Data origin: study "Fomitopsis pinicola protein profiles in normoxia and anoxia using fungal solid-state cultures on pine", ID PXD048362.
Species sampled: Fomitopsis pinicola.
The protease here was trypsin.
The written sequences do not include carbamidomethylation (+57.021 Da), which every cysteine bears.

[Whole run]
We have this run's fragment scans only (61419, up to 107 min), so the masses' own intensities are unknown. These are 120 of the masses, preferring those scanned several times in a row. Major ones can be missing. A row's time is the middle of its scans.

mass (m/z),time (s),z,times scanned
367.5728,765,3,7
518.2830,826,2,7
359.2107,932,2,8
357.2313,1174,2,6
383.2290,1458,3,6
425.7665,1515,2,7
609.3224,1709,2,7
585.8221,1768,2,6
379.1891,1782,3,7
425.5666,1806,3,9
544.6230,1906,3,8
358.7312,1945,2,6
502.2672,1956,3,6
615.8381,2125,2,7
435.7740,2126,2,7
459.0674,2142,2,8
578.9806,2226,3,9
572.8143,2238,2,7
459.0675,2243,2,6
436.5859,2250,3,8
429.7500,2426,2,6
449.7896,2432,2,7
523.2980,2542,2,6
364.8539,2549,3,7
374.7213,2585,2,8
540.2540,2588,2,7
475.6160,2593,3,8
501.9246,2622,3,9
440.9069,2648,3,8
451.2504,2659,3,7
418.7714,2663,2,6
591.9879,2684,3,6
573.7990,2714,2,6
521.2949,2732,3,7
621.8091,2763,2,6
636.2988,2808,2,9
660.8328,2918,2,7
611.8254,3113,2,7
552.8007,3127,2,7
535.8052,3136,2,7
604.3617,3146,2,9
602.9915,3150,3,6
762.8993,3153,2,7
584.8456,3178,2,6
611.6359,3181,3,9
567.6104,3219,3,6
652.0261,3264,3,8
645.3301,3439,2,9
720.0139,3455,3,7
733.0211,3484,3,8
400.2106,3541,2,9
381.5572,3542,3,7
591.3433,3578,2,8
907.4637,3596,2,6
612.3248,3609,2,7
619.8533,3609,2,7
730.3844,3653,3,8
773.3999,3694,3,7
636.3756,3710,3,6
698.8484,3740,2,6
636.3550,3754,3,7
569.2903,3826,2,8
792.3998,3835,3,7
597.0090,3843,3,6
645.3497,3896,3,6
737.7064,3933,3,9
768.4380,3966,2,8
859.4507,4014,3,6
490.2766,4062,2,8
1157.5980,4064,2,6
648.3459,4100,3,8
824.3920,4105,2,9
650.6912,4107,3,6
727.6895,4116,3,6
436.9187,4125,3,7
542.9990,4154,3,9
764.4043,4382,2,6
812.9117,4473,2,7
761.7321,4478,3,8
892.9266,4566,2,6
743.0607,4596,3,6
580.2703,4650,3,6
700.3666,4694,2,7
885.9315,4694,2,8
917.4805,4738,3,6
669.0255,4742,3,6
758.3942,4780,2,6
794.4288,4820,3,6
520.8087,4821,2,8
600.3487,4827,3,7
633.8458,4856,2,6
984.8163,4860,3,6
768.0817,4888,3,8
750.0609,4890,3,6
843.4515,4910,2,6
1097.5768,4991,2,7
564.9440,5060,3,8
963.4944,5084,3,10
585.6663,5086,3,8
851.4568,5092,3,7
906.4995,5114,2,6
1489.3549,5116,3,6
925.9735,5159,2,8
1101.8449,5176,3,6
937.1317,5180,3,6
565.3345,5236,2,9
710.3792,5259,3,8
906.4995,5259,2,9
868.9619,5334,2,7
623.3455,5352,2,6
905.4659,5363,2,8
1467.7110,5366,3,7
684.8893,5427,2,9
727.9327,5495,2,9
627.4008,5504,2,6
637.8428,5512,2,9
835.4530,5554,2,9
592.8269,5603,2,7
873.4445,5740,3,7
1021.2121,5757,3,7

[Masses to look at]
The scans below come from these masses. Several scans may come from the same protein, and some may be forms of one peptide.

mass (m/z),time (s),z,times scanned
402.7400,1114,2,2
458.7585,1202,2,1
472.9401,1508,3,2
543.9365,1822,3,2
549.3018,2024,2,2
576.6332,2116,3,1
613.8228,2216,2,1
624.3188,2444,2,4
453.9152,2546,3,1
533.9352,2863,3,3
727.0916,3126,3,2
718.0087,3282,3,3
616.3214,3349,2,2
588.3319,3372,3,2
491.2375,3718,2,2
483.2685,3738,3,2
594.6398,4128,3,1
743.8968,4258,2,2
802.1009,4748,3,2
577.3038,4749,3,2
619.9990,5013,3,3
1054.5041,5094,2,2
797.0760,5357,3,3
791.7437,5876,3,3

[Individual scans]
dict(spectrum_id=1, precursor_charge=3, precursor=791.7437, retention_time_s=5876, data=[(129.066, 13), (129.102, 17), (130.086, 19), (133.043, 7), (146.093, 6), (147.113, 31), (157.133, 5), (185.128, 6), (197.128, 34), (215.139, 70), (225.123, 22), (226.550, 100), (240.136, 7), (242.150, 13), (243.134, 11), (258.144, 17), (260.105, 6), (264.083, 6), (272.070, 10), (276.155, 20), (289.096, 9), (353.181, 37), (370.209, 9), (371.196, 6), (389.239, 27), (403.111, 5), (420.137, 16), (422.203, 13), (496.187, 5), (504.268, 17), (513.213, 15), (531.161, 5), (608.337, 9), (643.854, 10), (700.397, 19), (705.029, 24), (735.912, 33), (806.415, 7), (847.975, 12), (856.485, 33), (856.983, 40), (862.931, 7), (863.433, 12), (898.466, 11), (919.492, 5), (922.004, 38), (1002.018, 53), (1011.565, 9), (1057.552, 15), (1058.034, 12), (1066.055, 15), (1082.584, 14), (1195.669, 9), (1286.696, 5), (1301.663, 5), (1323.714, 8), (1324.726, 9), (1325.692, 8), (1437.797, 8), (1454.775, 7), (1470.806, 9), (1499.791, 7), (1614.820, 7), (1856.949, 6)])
What each peak is: [(129.102, "y1-H2O"), (130.086, "y1-NH3"), (133.043, "Imm-C(cam)"), (147.113, "y1"), (157.133, "internal-LA-CO"), (185.128, "internal-LA"), (215.139, "a2"), (225.123, "b2-H2O"), (242.150, "internal-LQ"), (243.134, "b2"), (258.144, "y2-H2O"), (260.105, "internal-MQ"), (276.155, "y2"), (289.096, "internal-QC"), (353.181, "b3-H2O"), (371.196, "b3"), (389.239, "y3"), (420.137, "internal-QCM"), (504.268, "y4"), (513.213, "b4-H2O"), (608.337, "y10^2+"), (643.854, "y11^2+"), (700.397, "y12^2+"), (735.912, "y13^2+"), (847.975, "y15-NH3^2+"), (856.485, "y15^2+"), (856.983, "y15^2+ isotope"), (922.004, "y16^2+"), (1002.018, "y17^2+"), (1066.055, "y18^2+"), (1286.696, "y11"), (1470.806, "y13")]
Best match: ELQCMQLALALRDEVVDLEK
Probability: 99%

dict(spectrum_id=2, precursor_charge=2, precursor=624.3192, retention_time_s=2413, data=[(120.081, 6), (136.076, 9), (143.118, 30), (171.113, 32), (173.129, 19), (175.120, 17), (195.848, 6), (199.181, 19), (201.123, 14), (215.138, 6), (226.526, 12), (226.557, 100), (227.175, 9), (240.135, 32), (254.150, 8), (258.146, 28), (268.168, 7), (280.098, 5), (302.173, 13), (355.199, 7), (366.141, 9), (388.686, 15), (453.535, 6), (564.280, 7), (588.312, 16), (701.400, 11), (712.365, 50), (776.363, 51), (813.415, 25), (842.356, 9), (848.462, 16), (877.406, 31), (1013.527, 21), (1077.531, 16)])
What each peak is: [(143.118, "a2"), (171.113, "b2"), (175.120, "y1"), (240.135, "b3-H2O"), (258.146, "b3"), (302.173, "internal-SIT"), (388.686, "y6^2+"), (564.280, "y4"), (712.365, "y6-CH4SO"), (776.363, "y6"), (813.415, "y7-CH4SO"), (877.406, "y7"), (1013.527, "y9-CH4SO"), (1077.531, "y9")]
Best match: VASITPDM[Oxidation]LER
Probability: 99%

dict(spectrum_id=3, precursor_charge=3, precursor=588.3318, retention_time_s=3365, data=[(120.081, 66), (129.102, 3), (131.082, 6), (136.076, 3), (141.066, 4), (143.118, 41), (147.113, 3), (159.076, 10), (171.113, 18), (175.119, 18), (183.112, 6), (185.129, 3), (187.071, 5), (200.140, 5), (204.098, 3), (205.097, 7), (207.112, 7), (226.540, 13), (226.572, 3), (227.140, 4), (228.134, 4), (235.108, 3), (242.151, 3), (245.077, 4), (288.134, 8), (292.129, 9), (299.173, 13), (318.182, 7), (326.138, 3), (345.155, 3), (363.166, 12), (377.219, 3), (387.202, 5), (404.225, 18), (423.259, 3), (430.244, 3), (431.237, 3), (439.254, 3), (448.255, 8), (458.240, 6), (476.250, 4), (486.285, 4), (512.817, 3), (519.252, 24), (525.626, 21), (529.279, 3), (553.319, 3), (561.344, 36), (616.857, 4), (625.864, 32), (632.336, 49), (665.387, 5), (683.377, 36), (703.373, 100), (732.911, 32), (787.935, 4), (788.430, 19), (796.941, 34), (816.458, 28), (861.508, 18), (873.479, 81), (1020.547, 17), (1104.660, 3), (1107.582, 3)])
What each peak is: [(143.118, "a2"), (171.113, "b2"), (175.119, "y1"), (299.173, "b3"), (512.817, "y9^2+"), (561.344, "y10^2+"), (616.857, "y11-H2O^2+"), (625.864, "y11^2+"), (683.377, "y12^2+"), (732.911, "y13^2+"), (787.935, "y14-H2O^2+"), (788.430, "y14-NH3^2+"), (796.941, "y14^2+"), (1104.660, "y10-NH3")]
Best match: AVQVDEPALREGLPLR
Probability: 90%

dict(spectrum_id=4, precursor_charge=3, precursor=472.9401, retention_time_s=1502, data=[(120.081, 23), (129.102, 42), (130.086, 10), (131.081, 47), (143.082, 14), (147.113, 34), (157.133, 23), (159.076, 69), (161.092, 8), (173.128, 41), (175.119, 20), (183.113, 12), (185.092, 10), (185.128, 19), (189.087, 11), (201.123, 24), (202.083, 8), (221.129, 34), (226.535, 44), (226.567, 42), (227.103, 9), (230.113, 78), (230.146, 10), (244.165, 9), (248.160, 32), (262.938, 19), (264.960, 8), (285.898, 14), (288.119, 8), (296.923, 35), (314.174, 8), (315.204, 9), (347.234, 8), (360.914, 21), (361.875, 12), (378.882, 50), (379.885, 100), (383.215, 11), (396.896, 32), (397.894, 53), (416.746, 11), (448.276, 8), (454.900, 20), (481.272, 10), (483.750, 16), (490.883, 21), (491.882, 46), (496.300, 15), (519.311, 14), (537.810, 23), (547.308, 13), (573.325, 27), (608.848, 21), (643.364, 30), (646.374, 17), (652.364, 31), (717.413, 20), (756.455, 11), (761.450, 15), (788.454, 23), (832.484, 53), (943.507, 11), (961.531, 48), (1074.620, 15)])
What each peak is: [(129.102, "y1-H2O"), (130.086, "y1-NH3"), (147.113, "y1"), (173.128, "a2"), (183.113, "b2-H2O"), (201.123, "b2"), (230.113, "internal-SAA"), (244.165, "a3"), (248.160, "y2"), (315.204, "y6-H2O^2+"), (416.746, "y8^2+"), (448.276, "y4"), (481.272, "y9^2+"), (519.311, "y5"), (537.810, "y10^2+"), (573.325, "y11^2+"), (608.848, "y12^2+"), (643.364, "y13-H2O^2+"), (652.364, "y13^2+"), (761.450, "y7"), (832.484, "y8"), (961.531, "y9"), (1074.620, "y10")]
Best match: ISAALEANKASITK
Probability: 99%

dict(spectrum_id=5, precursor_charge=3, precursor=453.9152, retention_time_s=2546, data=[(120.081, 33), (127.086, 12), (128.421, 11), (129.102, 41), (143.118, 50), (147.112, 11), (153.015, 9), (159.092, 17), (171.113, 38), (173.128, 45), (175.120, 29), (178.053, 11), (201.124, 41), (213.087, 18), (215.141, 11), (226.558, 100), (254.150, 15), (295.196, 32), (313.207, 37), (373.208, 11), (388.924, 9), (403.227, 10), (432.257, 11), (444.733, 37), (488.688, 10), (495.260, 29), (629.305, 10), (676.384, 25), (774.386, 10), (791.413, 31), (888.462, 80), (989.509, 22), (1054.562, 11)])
Compared with scan 2, this peptide measures about 112.10 Da heavier. The peaks in common include that scan's b2. Moved by the same mass, divided by the ion's charge: that scan's y4 to 676.384 (y5 here), y6 to 888.462 (y7 here), y6^2+ to 444.733 (y7^2+ here), y7 to 989.509 (y8 here).
What each peak is: [(129.102, "y1-H2O"), (143.118, "a2"), (147.112, "y1"), (171.113, "b2"), (373.208, "internal-ASIT"), (432.257, "y3"), (444.733, "y7^2+"), (495.260, "y8^2+"), (676.384, "y5"), (774.386, "y6-NH3"), (791.413, "y6"), (888.462, "y7"), (989.509, "y8")]
Best match: VASITPDMLERK
Probability: 99%

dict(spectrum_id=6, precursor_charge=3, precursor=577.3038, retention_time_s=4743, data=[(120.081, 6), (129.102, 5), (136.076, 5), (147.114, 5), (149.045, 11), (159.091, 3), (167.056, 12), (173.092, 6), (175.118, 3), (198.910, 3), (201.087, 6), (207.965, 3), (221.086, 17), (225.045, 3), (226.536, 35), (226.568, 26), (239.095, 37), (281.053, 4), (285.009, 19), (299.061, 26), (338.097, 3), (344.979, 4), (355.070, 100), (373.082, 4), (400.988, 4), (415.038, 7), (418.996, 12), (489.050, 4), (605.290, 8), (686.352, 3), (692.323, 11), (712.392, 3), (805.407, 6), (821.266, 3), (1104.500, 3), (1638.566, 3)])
What each peak is: [(129.102, "y1-H2O"), (147.114, "y1"), (173.092, "a2"), (201.087, "b2"), (605.290, "y6"), (692.323, "y7"), (712.392, "b7"), (805.407, "y8")]
Best match: AEEVAVLAAALSGSQDAK
Probability: 90%

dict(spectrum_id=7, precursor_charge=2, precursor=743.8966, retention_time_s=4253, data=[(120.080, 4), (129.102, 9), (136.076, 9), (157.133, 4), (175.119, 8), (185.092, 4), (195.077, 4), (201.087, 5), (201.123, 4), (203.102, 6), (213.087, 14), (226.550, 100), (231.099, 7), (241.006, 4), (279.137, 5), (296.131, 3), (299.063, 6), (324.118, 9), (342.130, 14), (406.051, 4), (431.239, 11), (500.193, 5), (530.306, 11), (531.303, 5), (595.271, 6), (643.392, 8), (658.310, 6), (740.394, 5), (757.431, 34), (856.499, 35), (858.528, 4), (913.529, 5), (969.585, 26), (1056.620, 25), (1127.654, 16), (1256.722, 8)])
What each peak is: [(175.119, "y1"), (201.087, "internal-EA"), (201.123, "internal-SL"), (203.102, "a2"), (213.087, "b2-H2O"), (231.099, "b2"), (342.130, "b3-H2O"), (431.239, "y4"), (500.193, "b5-H2O"), (530.306, "y5"), (643.392, "y6"), (757.431, "y7"), (856.499, "y8"), (969.585, "y9"), (1056.620, "y10"), (1127.654, "y11")]
Best match: ETEASLVNLVNAAR
Probability: 99%

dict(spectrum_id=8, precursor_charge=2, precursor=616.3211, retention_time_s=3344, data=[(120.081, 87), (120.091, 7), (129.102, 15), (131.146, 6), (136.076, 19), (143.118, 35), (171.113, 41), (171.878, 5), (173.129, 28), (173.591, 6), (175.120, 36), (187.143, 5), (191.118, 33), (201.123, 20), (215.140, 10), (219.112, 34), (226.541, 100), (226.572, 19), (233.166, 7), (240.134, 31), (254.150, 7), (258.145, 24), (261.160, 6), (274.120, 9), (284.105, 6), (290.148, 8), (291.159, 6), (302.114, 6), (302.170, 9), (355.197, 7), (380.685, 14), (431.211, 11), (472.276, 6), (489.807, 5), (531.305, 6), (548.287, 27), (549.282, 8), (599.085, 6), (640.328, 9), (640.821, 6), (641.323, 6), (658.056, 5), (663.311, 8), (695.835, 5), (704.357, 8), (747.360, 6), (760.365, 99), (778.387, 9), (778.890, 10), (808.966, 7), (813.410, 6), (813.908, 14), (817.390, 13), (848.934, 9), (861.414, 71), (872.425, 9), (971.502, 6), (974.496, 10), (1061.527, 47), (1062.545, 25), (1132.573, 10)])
Against scan 2, the neutral mass is about 16.00 Da lighter. Recurring here: scan 2's b2, b3 and y1. Moved by the same mass, divided by the ion's charge: scan 2's y4 to 548.287, y6 to 760.365, y6^2+ to 380.685, y7 to 861.414, y9 to 1061.527.
What each peak is: [(143.118, "a2"), (171.113, "b2"), (173.129, "internal-SI-CO"), (175.120, "y1"), (187.143, "internal-IT-CO"), (201.123, "internal-SI"), (215.140, "internal-IT"), (240.134, "b3-H2O"), (258.145, "b3"), (302.170, "internal-SIT"), (380.685, "y6^2+"), (431.211, "y7^2+"), (472.276, "b5"), (548.287, "y4"), (663.311, "y5"), (760.365, "y6"), (861.414, "y7"), (974.496, "y8"), (1061.527, "y9"), (1132.573, "y10")]
Best match: VASITPDMLER
Probability: 99%

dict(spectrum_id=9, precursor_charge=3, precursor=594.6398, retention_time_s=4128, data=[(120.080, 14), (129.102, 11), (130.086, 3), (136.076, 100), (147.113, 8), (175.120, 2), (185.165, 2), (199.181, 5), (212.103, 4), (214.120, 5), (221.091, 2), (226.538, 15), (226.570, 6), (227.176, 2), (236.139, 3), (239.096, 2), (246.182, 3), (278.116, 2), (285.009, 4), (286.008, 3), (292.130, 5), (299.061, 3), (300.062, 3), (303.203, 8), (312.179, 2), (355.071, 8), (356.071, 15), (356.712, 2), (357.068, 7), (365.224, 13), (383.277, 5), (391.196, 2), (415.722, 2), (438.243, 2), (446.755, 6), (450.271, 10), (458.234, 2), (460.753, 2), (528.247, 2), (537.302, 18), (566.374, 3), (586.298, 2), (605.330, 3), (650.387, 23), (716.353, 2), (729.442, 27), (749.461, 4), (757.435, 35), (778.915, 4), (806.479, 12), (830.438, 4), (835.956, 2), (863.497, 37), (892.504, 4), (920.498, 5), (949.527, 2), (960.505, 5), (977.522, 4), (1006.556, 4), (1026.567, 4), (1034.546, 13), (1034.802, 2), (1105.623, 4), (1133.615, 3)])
What each peak is: [(120.080, "Imm-F"), (175.120, "y1"), (415.722, "y7^2+"), (605.330, "y5"), (716.353, "y6-NH3"), (830.438, "y7"), (977.522, "y8")]
Best match: FPTTTIGSFPQTSEIR
Probability: 90%
Further peaks fit a co-eluting peptide: LLRPNYYGGVLSFGVK, 3+, precursor 595.00. Ions: y1 147.113, b2 227.176, y2 246.182, y3 303.203, b3 383.277, y4 450.271, y5 537.302, y6 650.387, y7 749.461, b6 757.435, y8 806.479, y9 863.497, b7 920.498, y10 1026.567, b9 1034.546, b10 1133.615

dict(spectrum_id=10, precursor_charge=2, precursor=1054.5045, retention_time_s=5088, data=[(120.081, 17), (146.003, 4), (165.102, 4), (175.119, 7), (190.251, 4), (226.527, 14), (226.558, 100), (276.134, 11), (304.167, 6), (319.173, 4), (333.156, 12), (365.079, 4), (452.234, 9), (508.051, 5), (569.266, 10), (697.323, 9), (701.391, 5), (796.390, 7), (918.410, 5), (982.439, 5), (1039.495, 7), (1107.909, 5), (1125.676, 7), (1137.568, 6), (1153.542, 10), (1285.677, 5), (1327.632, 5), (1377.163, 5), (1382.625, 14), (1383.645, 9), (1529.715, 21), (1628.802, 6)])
What each peak is: [(120.081, "Imm-F"), (175.119, "y1"), (276.134, "b2"), (304.167, "internal-GFV"), (319.173, "y3"), (333.156, "b3"), (569.266, "y5"), (697.323, "y6"), (796.390, "y7"), (1039.495, "y9"), (1153.542, "y10"), (1529.715, "y13")]
Best match: FQGFVFTQNGWVQSYGSR
Probability: 99%

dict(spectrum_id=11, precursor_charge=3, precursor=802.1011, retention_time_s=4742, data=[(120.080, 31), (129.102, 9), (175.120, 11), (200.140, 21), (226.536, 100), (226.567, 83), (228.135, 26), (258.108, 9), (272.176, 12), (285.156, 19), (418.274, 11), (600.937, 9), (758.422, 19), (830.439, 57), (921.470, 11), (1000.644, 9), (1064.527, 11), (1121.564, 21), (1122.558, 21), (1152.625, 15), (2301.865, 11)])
What each peak is: [(120.080, "Imm-F"), (175.120, "y1"), (200.140, "a2"), (228.135, "b2"), (285.156, "b3"), (830.439, "y7"), (1121.564, "y10"), (1122.558, "y10 isotope")]
Best match: NLGLPKFPTTTIGSFPQTSEIR
Probability: 90%

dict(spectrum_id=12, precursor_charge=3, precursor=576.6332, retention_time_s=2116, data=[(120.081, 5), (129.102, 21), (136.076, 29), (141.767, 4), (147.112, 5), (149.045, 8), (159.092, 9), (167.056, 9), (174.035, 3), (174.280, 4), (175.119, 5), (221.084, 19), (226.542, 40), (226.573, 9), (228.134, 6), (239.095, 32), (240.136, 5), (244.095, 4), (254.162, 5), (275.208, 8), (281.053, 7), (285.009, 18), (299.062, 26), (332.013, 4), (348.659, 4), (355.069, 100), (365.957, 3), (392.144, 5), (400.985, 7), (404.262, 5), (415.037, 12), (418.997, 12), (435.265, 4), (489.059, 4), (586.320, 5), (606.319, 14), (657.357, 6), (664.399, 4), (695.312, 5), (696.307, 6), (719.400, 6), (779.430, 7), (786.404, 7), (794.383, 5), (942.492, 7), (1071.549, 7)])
What each peak is: [(120.081, "b2-H2O^2+"), (129.102, "y1-H2O"), (136.076, "Imm-Y"), (147.112, "y1"), (240.136, "b2-NH3"), (275.208, "y2"), (586.320, "b5"), (657.357, "b6"), (664.399, "y5"), (779.430, "y6"), (786.404, "b7"), (942.492, "y7")]
Best match: KQISEAEYDEFIKK
Probability: 99%

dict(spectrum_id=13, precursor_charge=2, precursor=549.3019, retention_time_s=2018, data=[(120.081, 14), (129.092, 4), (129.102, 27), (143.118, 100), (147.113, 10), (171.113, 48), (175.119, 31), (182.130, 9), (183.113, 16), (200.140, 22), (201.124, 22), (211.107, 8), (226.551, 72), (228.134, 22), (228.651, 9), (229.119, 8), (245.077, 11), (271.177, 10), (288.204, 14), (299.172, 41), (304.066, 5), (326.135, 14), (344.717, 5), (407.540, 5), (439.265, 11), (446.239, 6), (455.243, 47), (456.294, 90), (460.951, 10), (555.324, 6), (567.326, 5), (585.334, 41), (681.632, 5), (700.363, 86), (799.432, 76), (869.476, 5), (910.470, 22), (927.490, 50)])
Compared with scan 3, the neutral mass is about 665.38 Da lighter. The peaks in common include scan 3's b2, b3 and y1.
What each peak is: [(143.118, "a2"), (171.113, "b2"), (175.119, "y1"), (200.140, "internal-VQ-CO"), (228.134, "internal-VQ"), (245.077, "internal-DE"), (271.177, "a3"), (288.204, "y2"), (299.172, "b3"), (439.265, "y4-NH3"), (455.243, "y8-H2O^2+"), (456.294, "y4"), (567.326, "y5-H2O"), (585.334, "y5"), (700.363, "y6"), (799.432, "y7"), (910.470, "y8-NH3"), (927.490, "y8")]
Best match: AVQVDEPALR
Probability: 99%

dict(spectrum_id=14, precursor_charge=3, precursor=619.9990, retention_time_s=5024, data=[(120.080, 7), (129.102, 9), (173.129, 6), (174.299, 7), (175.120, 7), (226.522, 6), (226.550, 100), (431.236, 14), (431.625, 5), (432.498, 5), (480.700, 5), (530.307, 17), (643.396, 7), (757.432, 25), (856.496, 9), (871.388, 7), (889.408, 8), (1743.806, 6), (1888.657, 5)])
Compared with scan 7, the neutral mass is about 371.20 Da heavier. The peaks in common include scan 7's y1, y4, y5, y6, y7 and y8.
What each peak is: [(175.120, "y1"), (431.236, "y4"), (530.307, "y5"), (643.396, "y6"), (757.432, "y7"), (856.496, "y8"), (871.388, "b8-H2O"), (889.408, "b8")]
Best match: GWKETEASLVNLVNAAR
Probability: 90%

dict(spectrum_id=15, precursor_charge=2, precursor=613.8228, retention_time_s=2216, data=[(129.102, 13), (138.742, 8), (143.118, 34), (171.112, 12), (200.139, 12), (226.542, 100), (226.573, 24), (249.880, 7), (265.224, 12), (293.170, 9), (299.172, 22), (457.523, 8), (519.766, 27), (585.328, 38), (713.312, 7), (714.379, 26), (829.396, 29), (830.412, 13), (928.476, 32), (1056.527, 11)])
Relative to scan 13, the neutral mass is about 129.04 Da heavier. Shared peaks include that scan's b2 and b3. Shifted by that mass: that scan's y4 to 585.328 (y5 here), y5 to 714.379 (y6 here), y6 to 829.396 (y7 here), y7 to 928.476 (y8 here), y8 to 1056.527 (y9 here).
What each peak is: [(143.118, "a2"), (171.112, "b2"), (293.170, "y5^2+"), (299.172, "b3"), (519.766, "y9-H2O^2+"), (585.328, "y5"), (714.379, "y6"), (829.396, "y7"), (928.476, "y8"), (1056.527, "y9")]
Best match: AVQVDEPALRE
Probability: 99%

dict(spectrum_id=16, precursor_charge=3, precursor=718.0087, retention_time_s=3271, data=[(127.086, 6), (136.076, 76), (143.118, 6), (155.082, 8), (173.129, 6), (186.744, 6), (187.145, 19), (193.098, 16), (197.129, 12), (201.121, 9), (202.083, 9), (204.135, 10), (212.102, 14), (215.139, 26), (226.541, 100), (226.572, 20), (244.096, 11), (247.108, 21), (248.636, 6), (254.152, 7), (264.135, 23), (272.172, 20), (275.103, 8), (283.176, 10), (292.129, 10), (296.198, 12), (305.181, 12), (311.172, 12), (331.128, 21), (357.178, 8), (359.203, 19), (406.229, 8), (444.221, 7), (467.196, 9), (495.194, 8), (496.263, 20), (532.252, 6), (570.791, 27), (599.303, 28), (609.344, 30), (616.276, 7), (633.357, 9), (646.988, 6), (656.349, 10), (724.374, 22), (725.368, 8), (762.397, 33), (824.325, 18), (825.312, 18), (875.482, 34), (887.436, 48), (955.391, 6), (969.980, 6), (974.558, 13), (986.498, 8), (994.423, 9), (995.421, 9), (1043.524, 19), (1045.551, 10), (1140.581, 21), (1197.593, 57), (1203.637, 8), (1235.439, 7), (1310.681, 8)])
What each peak is: [(127.086, "internal-GP-CO"), (136.076, "Imm-Y"), (155.082, "internal-GP"), (202.083, "internal-SN"), (212.102, "internal-GPG"), (248.636, "y4^2+"), (264.135, "a2"), (272.172, "y2"), (275.103, "b2-NH3"), (292.129, "b2"), (305.181, "y5^2+"), (311.172, "internal-GPGV"), (357.178, "internal-NEI"), (359.203, "y3"), (444.221, "y7^2+"), (496.263, "y4"), (570.791, "y10^2+"), (599.303, "y11^2+"), (609.344, "y5"), (724.374, "y6"), (824.325, "b7-H2O"), (825.312, "b7-NH3"), (887.436, "y7"), (986.498, "y8"), (994.423, "b9-H2O"), (995.421, "b9-NH3"), (1043.524, "y9"), (1140.581, "y10"), (1197.593, "y11"), (1310.681, "y12")]
Best match: QYGYSNEIGPGVYDIHSPR
Probability: 99%
Further peaks fit a co-eluting peptide: LTVTASSTTSGTAVIENLTTGK, 3+, precursor 718.05. Ions: y2 204.135, b2 215.139, y4 406.229, y6 633.357, y7 762.397, y8 875.482

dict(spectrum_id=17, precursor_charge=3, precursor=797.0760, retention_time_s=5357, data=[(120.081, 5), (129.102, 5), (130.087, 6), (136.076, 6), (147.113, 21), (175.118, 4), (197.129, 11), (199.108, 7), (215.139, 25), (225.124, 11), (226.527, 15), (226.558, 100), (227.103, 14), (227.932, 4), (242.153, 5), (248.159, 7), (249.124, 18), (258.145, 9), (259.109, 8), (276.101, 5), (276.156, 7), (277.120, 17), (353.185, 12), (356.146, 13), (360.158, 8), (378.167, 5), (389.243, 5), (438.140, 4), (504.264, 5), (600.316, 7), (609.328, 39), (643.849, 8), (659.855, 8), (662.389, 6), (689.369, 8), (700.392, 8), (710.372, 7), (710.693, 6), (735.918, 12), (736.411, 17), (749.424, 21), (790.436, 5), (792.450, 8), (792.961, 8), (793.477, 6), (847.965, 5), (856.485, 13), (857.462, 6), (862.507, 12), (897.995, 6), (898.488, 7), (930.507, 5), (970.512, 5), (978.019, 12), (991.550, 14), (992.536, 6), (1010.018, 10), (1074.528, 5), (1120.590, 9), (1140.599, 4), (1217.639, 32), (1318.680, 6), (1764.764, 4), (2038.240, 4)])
Compared with scan 1, this peptide measures about 16.00 Da heavier. Shared peaks include scan 1's y1, y2, y3, y4, y11^2+, y12^2+, y13^2+ and y15^2+. Moved by the same mass, divided by the ion's charge: that scan's y17^2+ to 1010.018.
What each peak is: [(129.102, "y1-H2O"), (130.087, "y1-NH3"), (147.113, "y1"), (215.139, "a2"), (225.124, "b2-H2O"), (258.145, "y2-H2O"), (276.156, "y2"), (353.185, "b3-H2O"), (389.243, "y3"), (504.264, "y4"), (643.849, "y11^2+"), (700.392, "y12^2+"), (735.918, "y13^2+"), (792.450, "y14^2+"), (847.965, "y15-NH3^2+"), (856.485, "y15^2+"), (978.019, "y17-CH4SO^2+"), (1010.018, "y17^2+")]
Best match: ELQCM[Oxidation]QLALALRDEVVDLEK
Probability: 99%
Further peaks fit a co-eluting peptide: EFTPEEISAMVLTK, 2+, precursor 797.91. Ions: y2 248.159, b2 277.120, b3 378.167, y6 662.389, y7 749.424, y8 862.507, y9 991.550, y10 1120.590, y11 1217.639

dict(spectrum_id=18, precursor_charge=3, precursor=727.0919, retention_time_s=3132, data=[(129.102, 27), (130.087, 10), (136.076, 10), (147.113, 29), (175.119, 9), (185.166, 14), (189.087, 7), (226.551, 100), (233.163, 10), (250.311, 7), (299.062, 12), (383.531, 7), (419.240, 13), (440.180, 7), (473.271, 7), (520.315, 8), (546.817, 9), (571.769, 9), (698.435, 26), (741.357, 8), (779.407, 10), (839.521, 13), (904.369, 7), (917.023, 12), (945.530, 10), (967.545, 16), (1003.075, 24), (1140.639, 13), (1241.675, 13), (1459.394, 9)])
What each peak is: [(129.102, "y1-H2O"), (130.087, "y1-NH3"), (136.076, "Imm-Y"), (147.113, "y1"), (419.240, "b3"), (520.315, "y10^2+"), (839.521, "b7"), (917.023, "b17^2+"), (967.545, "b18^2+"), (1140.639, "b10"), (1241.675, "y12")]
Best match: YVRPPIIVSDVSRPGPVTVK
Probability: 45%
Lower-ranked matches: YVRPPILVSDVSRPGPVTVK, probability 45%
Leucine and isoleucine cannot be told apart here.

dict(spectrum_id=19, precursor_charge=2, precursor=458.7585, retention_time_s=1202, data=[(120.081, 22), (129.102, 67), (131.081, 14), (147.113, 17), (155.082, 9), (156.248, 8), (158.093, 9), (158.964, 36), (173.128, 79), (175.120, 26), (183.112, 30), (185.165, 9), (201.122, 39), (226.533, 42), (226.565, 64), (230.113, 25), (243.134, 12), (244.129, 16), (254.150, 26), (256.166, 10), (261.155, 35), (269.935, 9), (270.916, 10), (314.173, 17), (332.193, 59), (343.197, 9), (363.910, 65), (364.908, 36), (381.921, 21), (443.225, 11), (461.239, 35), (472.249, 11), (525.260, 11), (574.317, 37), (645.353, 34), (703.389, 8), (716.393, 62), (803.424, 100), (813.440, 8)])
Relative to scan 4, this peptide measures about 500.30 Da lighter. Shared peaks include scan 4's b2 and y1. Moved by the same mass: scan 4's y7 to 261.155 (y2 here), y8 to 332.193 (y3 here), y9 to 461.239 (y4 here), y10 to 574.317 (y5 here).
What each peak is: [(129.102, "y1-H2O"), (147.113, "y1"), (173.128, "a2"), (183.112, "b2-H2O"), (201.122, "b2"), (230.113, "internal-SAA"), (243.134, "internal-LE"), (244.129, "y2-NH3"), (254.150, "b3-H2O"), (256.166, "internal-AAL"), (261.155, "y2"), (314.173, "y6-H2O^2+"), (332.193, "y3"), (343.197, "b4"), (443.225, "y4-H2O"), (461.239, "y4"), (574.317, "y5"), (645.353, "y6"), (716.393, "y7"), (803.424, "y8")]
Best match: ISAALEANK
Probability: 99%

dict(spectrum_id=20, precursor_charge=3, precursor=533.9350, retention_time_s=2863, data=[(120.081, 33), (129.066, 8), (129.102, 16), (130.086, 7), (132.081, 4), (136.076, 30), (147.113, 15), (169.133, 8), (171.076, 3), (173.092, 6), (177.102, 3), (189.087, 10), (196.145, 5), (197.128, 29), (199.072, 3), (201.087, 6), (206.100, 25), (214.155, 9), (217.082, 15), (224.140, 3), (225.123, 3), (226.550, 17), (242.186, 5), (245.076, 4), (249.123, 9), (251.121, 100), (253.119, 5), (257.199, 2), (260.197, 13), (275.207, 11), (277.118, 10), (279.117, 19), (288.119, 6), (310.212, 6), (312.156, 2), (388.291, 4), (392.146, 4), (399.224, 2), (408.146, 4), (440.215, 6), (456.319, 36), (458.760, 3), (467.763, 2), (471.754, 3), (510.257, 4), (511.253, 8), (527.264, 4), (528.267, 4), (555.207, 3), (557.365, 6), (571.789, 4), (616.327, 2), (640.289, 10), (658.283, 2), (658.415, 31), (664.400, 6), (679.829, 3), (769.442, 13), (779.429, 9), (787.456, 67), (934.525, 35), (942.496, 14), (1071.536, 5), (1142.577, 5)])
Compared with scan 12, this peptide measures about 128.09 Da lighter. Recurring here: scan 12's y1, y2, y5, y6 and y7.
What each peak is: [(120.081, "Imm-F"), (129.102, "y1-H2O"), (130.086, "y1-NH3"), (136.076, "Imm-Y"), (147.113, "y1"), (214.155, "a2"), (224.140, "b2-H2O"), (225.123, "b2-NH3"), (257.199, "y2-H2O"), (275.207, "y2"), (288.119, "internal-SEA"), (312.156, "b3-NH3"), (388.291, "y3"), (392.146, "internal-DEF"), (440.215, "b4-H2O"), (471.754, "y7^2+"), (511.253, "b5-H2O"), (527.264, "y8-H2O^2+"), (528.267, "parent-NH3^3+"), (555.207, "internal-YDEF"), (571.789, "y9^2+"), (640.289, "b6-H2O"), (664.400, "y5"), (679.829, "y11^2+"), (779.429, "y6"), (942.496, "y7"), (1071.536, "y8"), (1142.577, "y9")]
Best match: QISEAEYDEFIKK
Probability: 99%
Further peaks fit a co-eluting peptide: MFETTPVIK, 2+, precursor 533.29. Ions: y2 260.197, b2 279.117, y4 456.319, y5 557.365, y6 658.415, y7 787.456, y8 934.525

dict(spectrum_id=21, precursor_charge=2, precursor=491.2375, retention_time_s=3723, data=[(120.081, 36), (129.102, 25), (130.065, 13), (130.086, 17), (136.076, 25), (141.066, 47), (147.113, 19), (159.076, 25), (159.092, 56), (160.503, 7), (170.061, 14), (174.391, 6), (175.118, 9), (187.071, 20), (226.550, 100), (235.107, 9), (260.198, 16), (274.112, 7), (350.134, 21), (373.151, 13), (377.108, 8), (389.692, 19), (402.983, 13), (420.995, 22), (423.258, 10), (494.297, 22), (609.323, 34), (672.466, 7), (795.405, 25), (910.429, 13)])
What each peak is: [(129.102, "y1-H2O"), (130.086, "y1-NH3"), (136.076, "Imm-Y"), (147.113, "y1"), (159.076, "a2"), (159.092, "Imm-W"), (187.071, "b2"), (235.107, "internal-AY"), (260.198, "y2"), (350.134, "internal-DAY"), (373.151, "b3"), (389.692, "y6-NH3^2+"), (423.258, "y3"), (494.297, "y4"), (609.323, "y5"), (795.405, "y6"), (910.429, "y7")]
Best match: ADWDAYLK
Probability: 99%

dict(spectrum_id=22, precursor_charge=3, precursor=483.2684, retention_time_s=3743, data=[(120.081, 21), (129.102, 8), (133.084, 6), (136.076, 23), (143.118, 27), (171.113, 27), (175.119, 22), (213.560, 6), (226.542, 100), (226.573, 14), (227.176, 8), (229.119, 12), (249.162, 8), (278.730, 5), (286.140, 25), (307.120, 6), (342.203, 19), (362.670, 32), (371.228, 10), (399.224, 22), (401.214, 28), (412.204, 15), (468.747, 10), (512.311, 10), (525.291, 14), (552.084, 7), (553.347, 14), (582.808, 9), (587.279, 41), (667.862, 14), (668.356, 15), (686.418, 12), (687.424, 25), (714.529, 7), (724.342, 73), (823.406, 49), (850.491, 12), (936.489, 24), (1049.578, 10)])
What each peak is: [(143.118, "a2"), (171.113, "b2"), (175.119, "y1"), (227.176, "internal-LL"), (229.119, "internal-LD"), (286.140, "internal-GLD"), (342.203, "internal-LDL"), (362.670, "y6^2+"), (371.228, "a4"), (399.224, "b4"), (401.214, "y3"), (412.204, "y7^2+"), (468.747, "y8^2+"), (512.311, "b5"), (525.291, "y9^2+"), (582.808, "y10^2+"), (587.279, "y5"), (667.862, "y12^2+"), (724.342, "y6"), (823.406, "y7"), (936.489, "y8"), (1049.578, "y9")]
Best match: IGLDLLVHGEPER
Probability: 99%

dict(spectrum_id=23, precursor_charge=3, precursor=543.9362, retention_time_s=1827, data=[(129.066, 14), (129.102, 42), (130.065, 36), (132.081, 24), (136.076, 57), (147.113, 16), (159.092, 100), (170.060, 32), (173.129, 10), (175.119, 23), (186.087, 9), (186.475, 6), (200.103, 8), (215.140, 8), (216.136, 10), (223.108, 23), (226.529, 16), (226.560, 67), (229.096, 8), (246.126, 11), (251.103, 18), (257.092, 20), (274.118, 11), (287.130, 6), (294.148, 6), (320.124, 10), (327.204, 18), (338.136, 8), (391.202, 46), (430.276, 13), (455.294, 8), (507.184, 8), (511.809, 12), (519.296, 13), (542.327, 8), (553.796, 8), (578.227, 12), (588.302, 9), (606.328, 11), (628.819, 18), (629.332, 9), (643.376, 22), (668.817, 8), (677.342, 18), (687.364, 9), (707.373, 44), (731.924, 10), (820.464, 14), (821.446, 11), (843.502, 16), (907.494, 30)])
What each peak is: [(129.102, "y1-H2O"), (136.076, "Imm-Y"), (147.113, "y1"), (159.092, "Imm-W"), (246.126, "a2"), (274.118, "b2"), (294.148, "y2"), (320.124, "internal-SSY-H2O"), (327.204, "y3-CH4SO"), (338.136, "internal-SSY"), (391.202, "y3"), (519.296, "y4"), (542.327, "y5-CH4SO"), (553.796, "y10^2+"), (606.328, "y5"), (643.376, "y6-CH4SO"), (707.373, "y6"), (820.464, "y7"), (907.494, "y8")]
Best match: WSSYAQSLTSKPM[Oxidation]K
Probability: 99%

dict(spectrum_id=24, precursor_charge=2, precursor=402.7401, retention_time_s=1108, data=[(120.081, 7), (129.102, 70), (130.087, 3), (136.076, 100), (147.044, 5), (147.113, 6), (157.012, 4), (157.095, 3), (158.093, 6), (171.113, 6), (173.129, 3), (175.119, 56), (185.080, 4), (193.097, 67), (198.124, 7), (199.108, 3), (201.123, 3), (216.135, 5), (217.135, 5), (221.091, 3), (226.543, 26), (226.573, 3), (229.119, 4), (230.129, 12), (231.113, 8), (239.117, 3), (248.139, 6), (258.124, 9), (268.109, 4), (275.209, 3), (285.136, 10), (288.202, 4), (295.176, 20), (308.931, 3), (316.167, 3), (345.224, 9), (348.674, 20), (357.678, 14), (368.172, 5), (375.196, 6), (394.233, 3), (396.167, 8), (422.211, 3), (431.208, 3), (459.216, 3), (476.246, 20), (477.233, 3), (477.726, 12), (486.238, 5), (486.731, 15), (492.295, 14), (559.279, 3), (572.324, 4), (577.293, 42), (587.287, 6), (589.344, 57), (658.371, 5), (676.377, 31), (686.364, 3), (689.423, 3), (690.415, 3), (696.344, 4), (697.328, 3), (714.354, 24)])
What each peak is: [(120.081, "Imm-F"), (158.093, "y1-NH3"), (175.119, "y1"), (198.124, "b2-H2O"), (199.108, "b2-NH3"), (216.135, "b2"), (295.176, "y5^2+"), (316.167, "internal-PFA"), (345.224, "y3"), (492.295, "y4"), (572.324, "y5-NH3"), (589.344, "y5"), (658.371, "y6-H2O"), (676.377, "y6")]
Best match: KSPFAVR
Probability: 90%

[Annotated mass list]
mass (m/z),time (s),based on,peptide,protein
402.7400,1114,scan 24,KSPFAVR,5-methyltetrahydropteroyltriglutamate--homocysteine S-methyltransferase (S8EFF6)
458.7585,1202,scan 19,ISAALEANK,5-methyltetrahydropteroyltriglutamate--homocysteine S-methyltransferase (S8EFF6)
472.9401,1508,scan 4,ISAALEANKASITK,5-methyltetrahydropteroyltriglutamate--homocysteine S-methyltransferase (S8EFF6)
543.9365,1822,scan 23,WSSYAQSLTSKPM[Oxidation]K,5-methyltetrahydropteroyltriglutamate--homocysteine S-methyltransferase (S8EFF6)
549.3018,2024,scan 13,AVQVDEPALR,5-methyltetrahydropteroyltriglutamate--homocysteine S-methyltransferase (S8EFF6)
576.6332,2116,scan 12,KQISEAEYDEFIKK,5-methyltetrahydropteroyltriglutamate--homocysteine S-methyltransferase (S8EFF6)
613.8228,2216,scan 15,AVQVDEPALRE,5-methyltetrahydropteroyltriglutamate--homocysteine S-methyltransferase (S8EFF6)
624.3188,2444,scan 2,VASITPDM[Oxidation]LER,5-methyltetrahydropteroyltriglutamate--homocysteine S-methyltransferase (S8EFF6)
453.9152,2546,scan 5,VASITPDMLERK,5-methyltetrahydropteroyltriglutamate--homocysteine S-methyltransferase (S8EFF6)
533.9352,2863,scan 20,QISEAEYDEFIKK,5-methyltetrahydropteroyltriglutamate--homocysteine S-methyltransferase (S8EFF6)
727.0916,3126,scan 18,YVRPPIIVSDVSRPGPVTVK (I or L uncertain),5-methyltetrahydropteroyltriglutamate--homocysteine S-methyltransferase (S8EFF6)
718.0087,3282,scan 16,QYGYSNEIGPGVYDIHSPR,5-methyltetrahydropteroyltriglutamate--homocysteine S-methyltransferase (S8EFF6)
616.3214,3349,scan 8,VASITPDMLER,5-methyltetrahydropteroyltriglutamate--homocysteine S-methyltransferase (S8EFF6)
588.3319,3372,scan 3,AVQVDEPALREGLPLR,5-methyltetrahydropteroyltriglutamate--homocysteine S-methyltransferase (S8EFF6)
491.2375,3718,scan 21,ADWDAYLK,5-methyltetrahydropteroyltriglutamate--homocysteine S-methyltransferase (S8EFF6)
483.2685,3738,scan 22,IGLDLLVHGEPER,5-methyltetrahydropteroyltriglutamate--homocysteine S-methyltransferase (S8EFF6)
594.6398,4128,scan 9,FPTTTIGSFPQTSEIR,5-methyltetrahydropteroyltriglutamate--homocysteine S-methyltransferase (S8EFF6)
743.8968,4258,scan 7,ETEASLVNLVNAAR,5-methyltetrahydropteroyltriglutamate--homocysteine S-methyltransferase (S8EFF6)
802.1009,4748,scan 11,NLGLPKFPTTTIGSFPQTSEIR,5-methyltetrahydropteroyltriglutamate--homocysteine S-methyltransferase (S8EFF6)
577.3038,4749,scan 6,AEEVAVLAAALSGSQDAK,5-methyltetrahydropteroyltriglutamate--homocysteine S-methyltransferase (S8EFF6)
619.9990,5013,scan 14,GWKETEASLVNLVNAAR,5-methyltetrahydropteroyltriglutamate--homocysteine S-methyltransferase (S8EFF6)
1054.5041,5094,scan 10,FQGFVFTQNGWVQSYGSR,5-methyltetrahydropteroyltriglutamate--homocysteine S-methyltransferase (S8EFF6)
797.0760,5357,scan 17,ELQCM[Oxidation]QLALALRDEVVDLEK,5-methyltetrahydropteroyltriglutamate--homocysteine S-methyltransferase (S8EFF6)
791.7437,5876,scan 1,ELQCMQLALALRDEVVDLEK,5-methyltetrahydropteroyltriglutamate--homocysteine S-methyltransferase (S8EFF6)

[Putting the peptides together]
- Scans 1, 2, 3, 4, 5, 6, 7, 8, 9, 10, 11, 12, 13, 14, 15, 16, 17, 18, 19, 20, 21, 22, 23 and 24: 22 peptides of 5-methyltetrahydropteroyltriglutamate--homocysteine S-methyltransferase (FOMPIDRAFT_1022298, S8EFF6, Fomitopsis schrenkii). These scans cover residues 359-390, 406-423, 430-451, 460-473, 485-497, 508-559, 581-600, 605-620, 622-629, 689-707 and 742-758 of its 765 residues.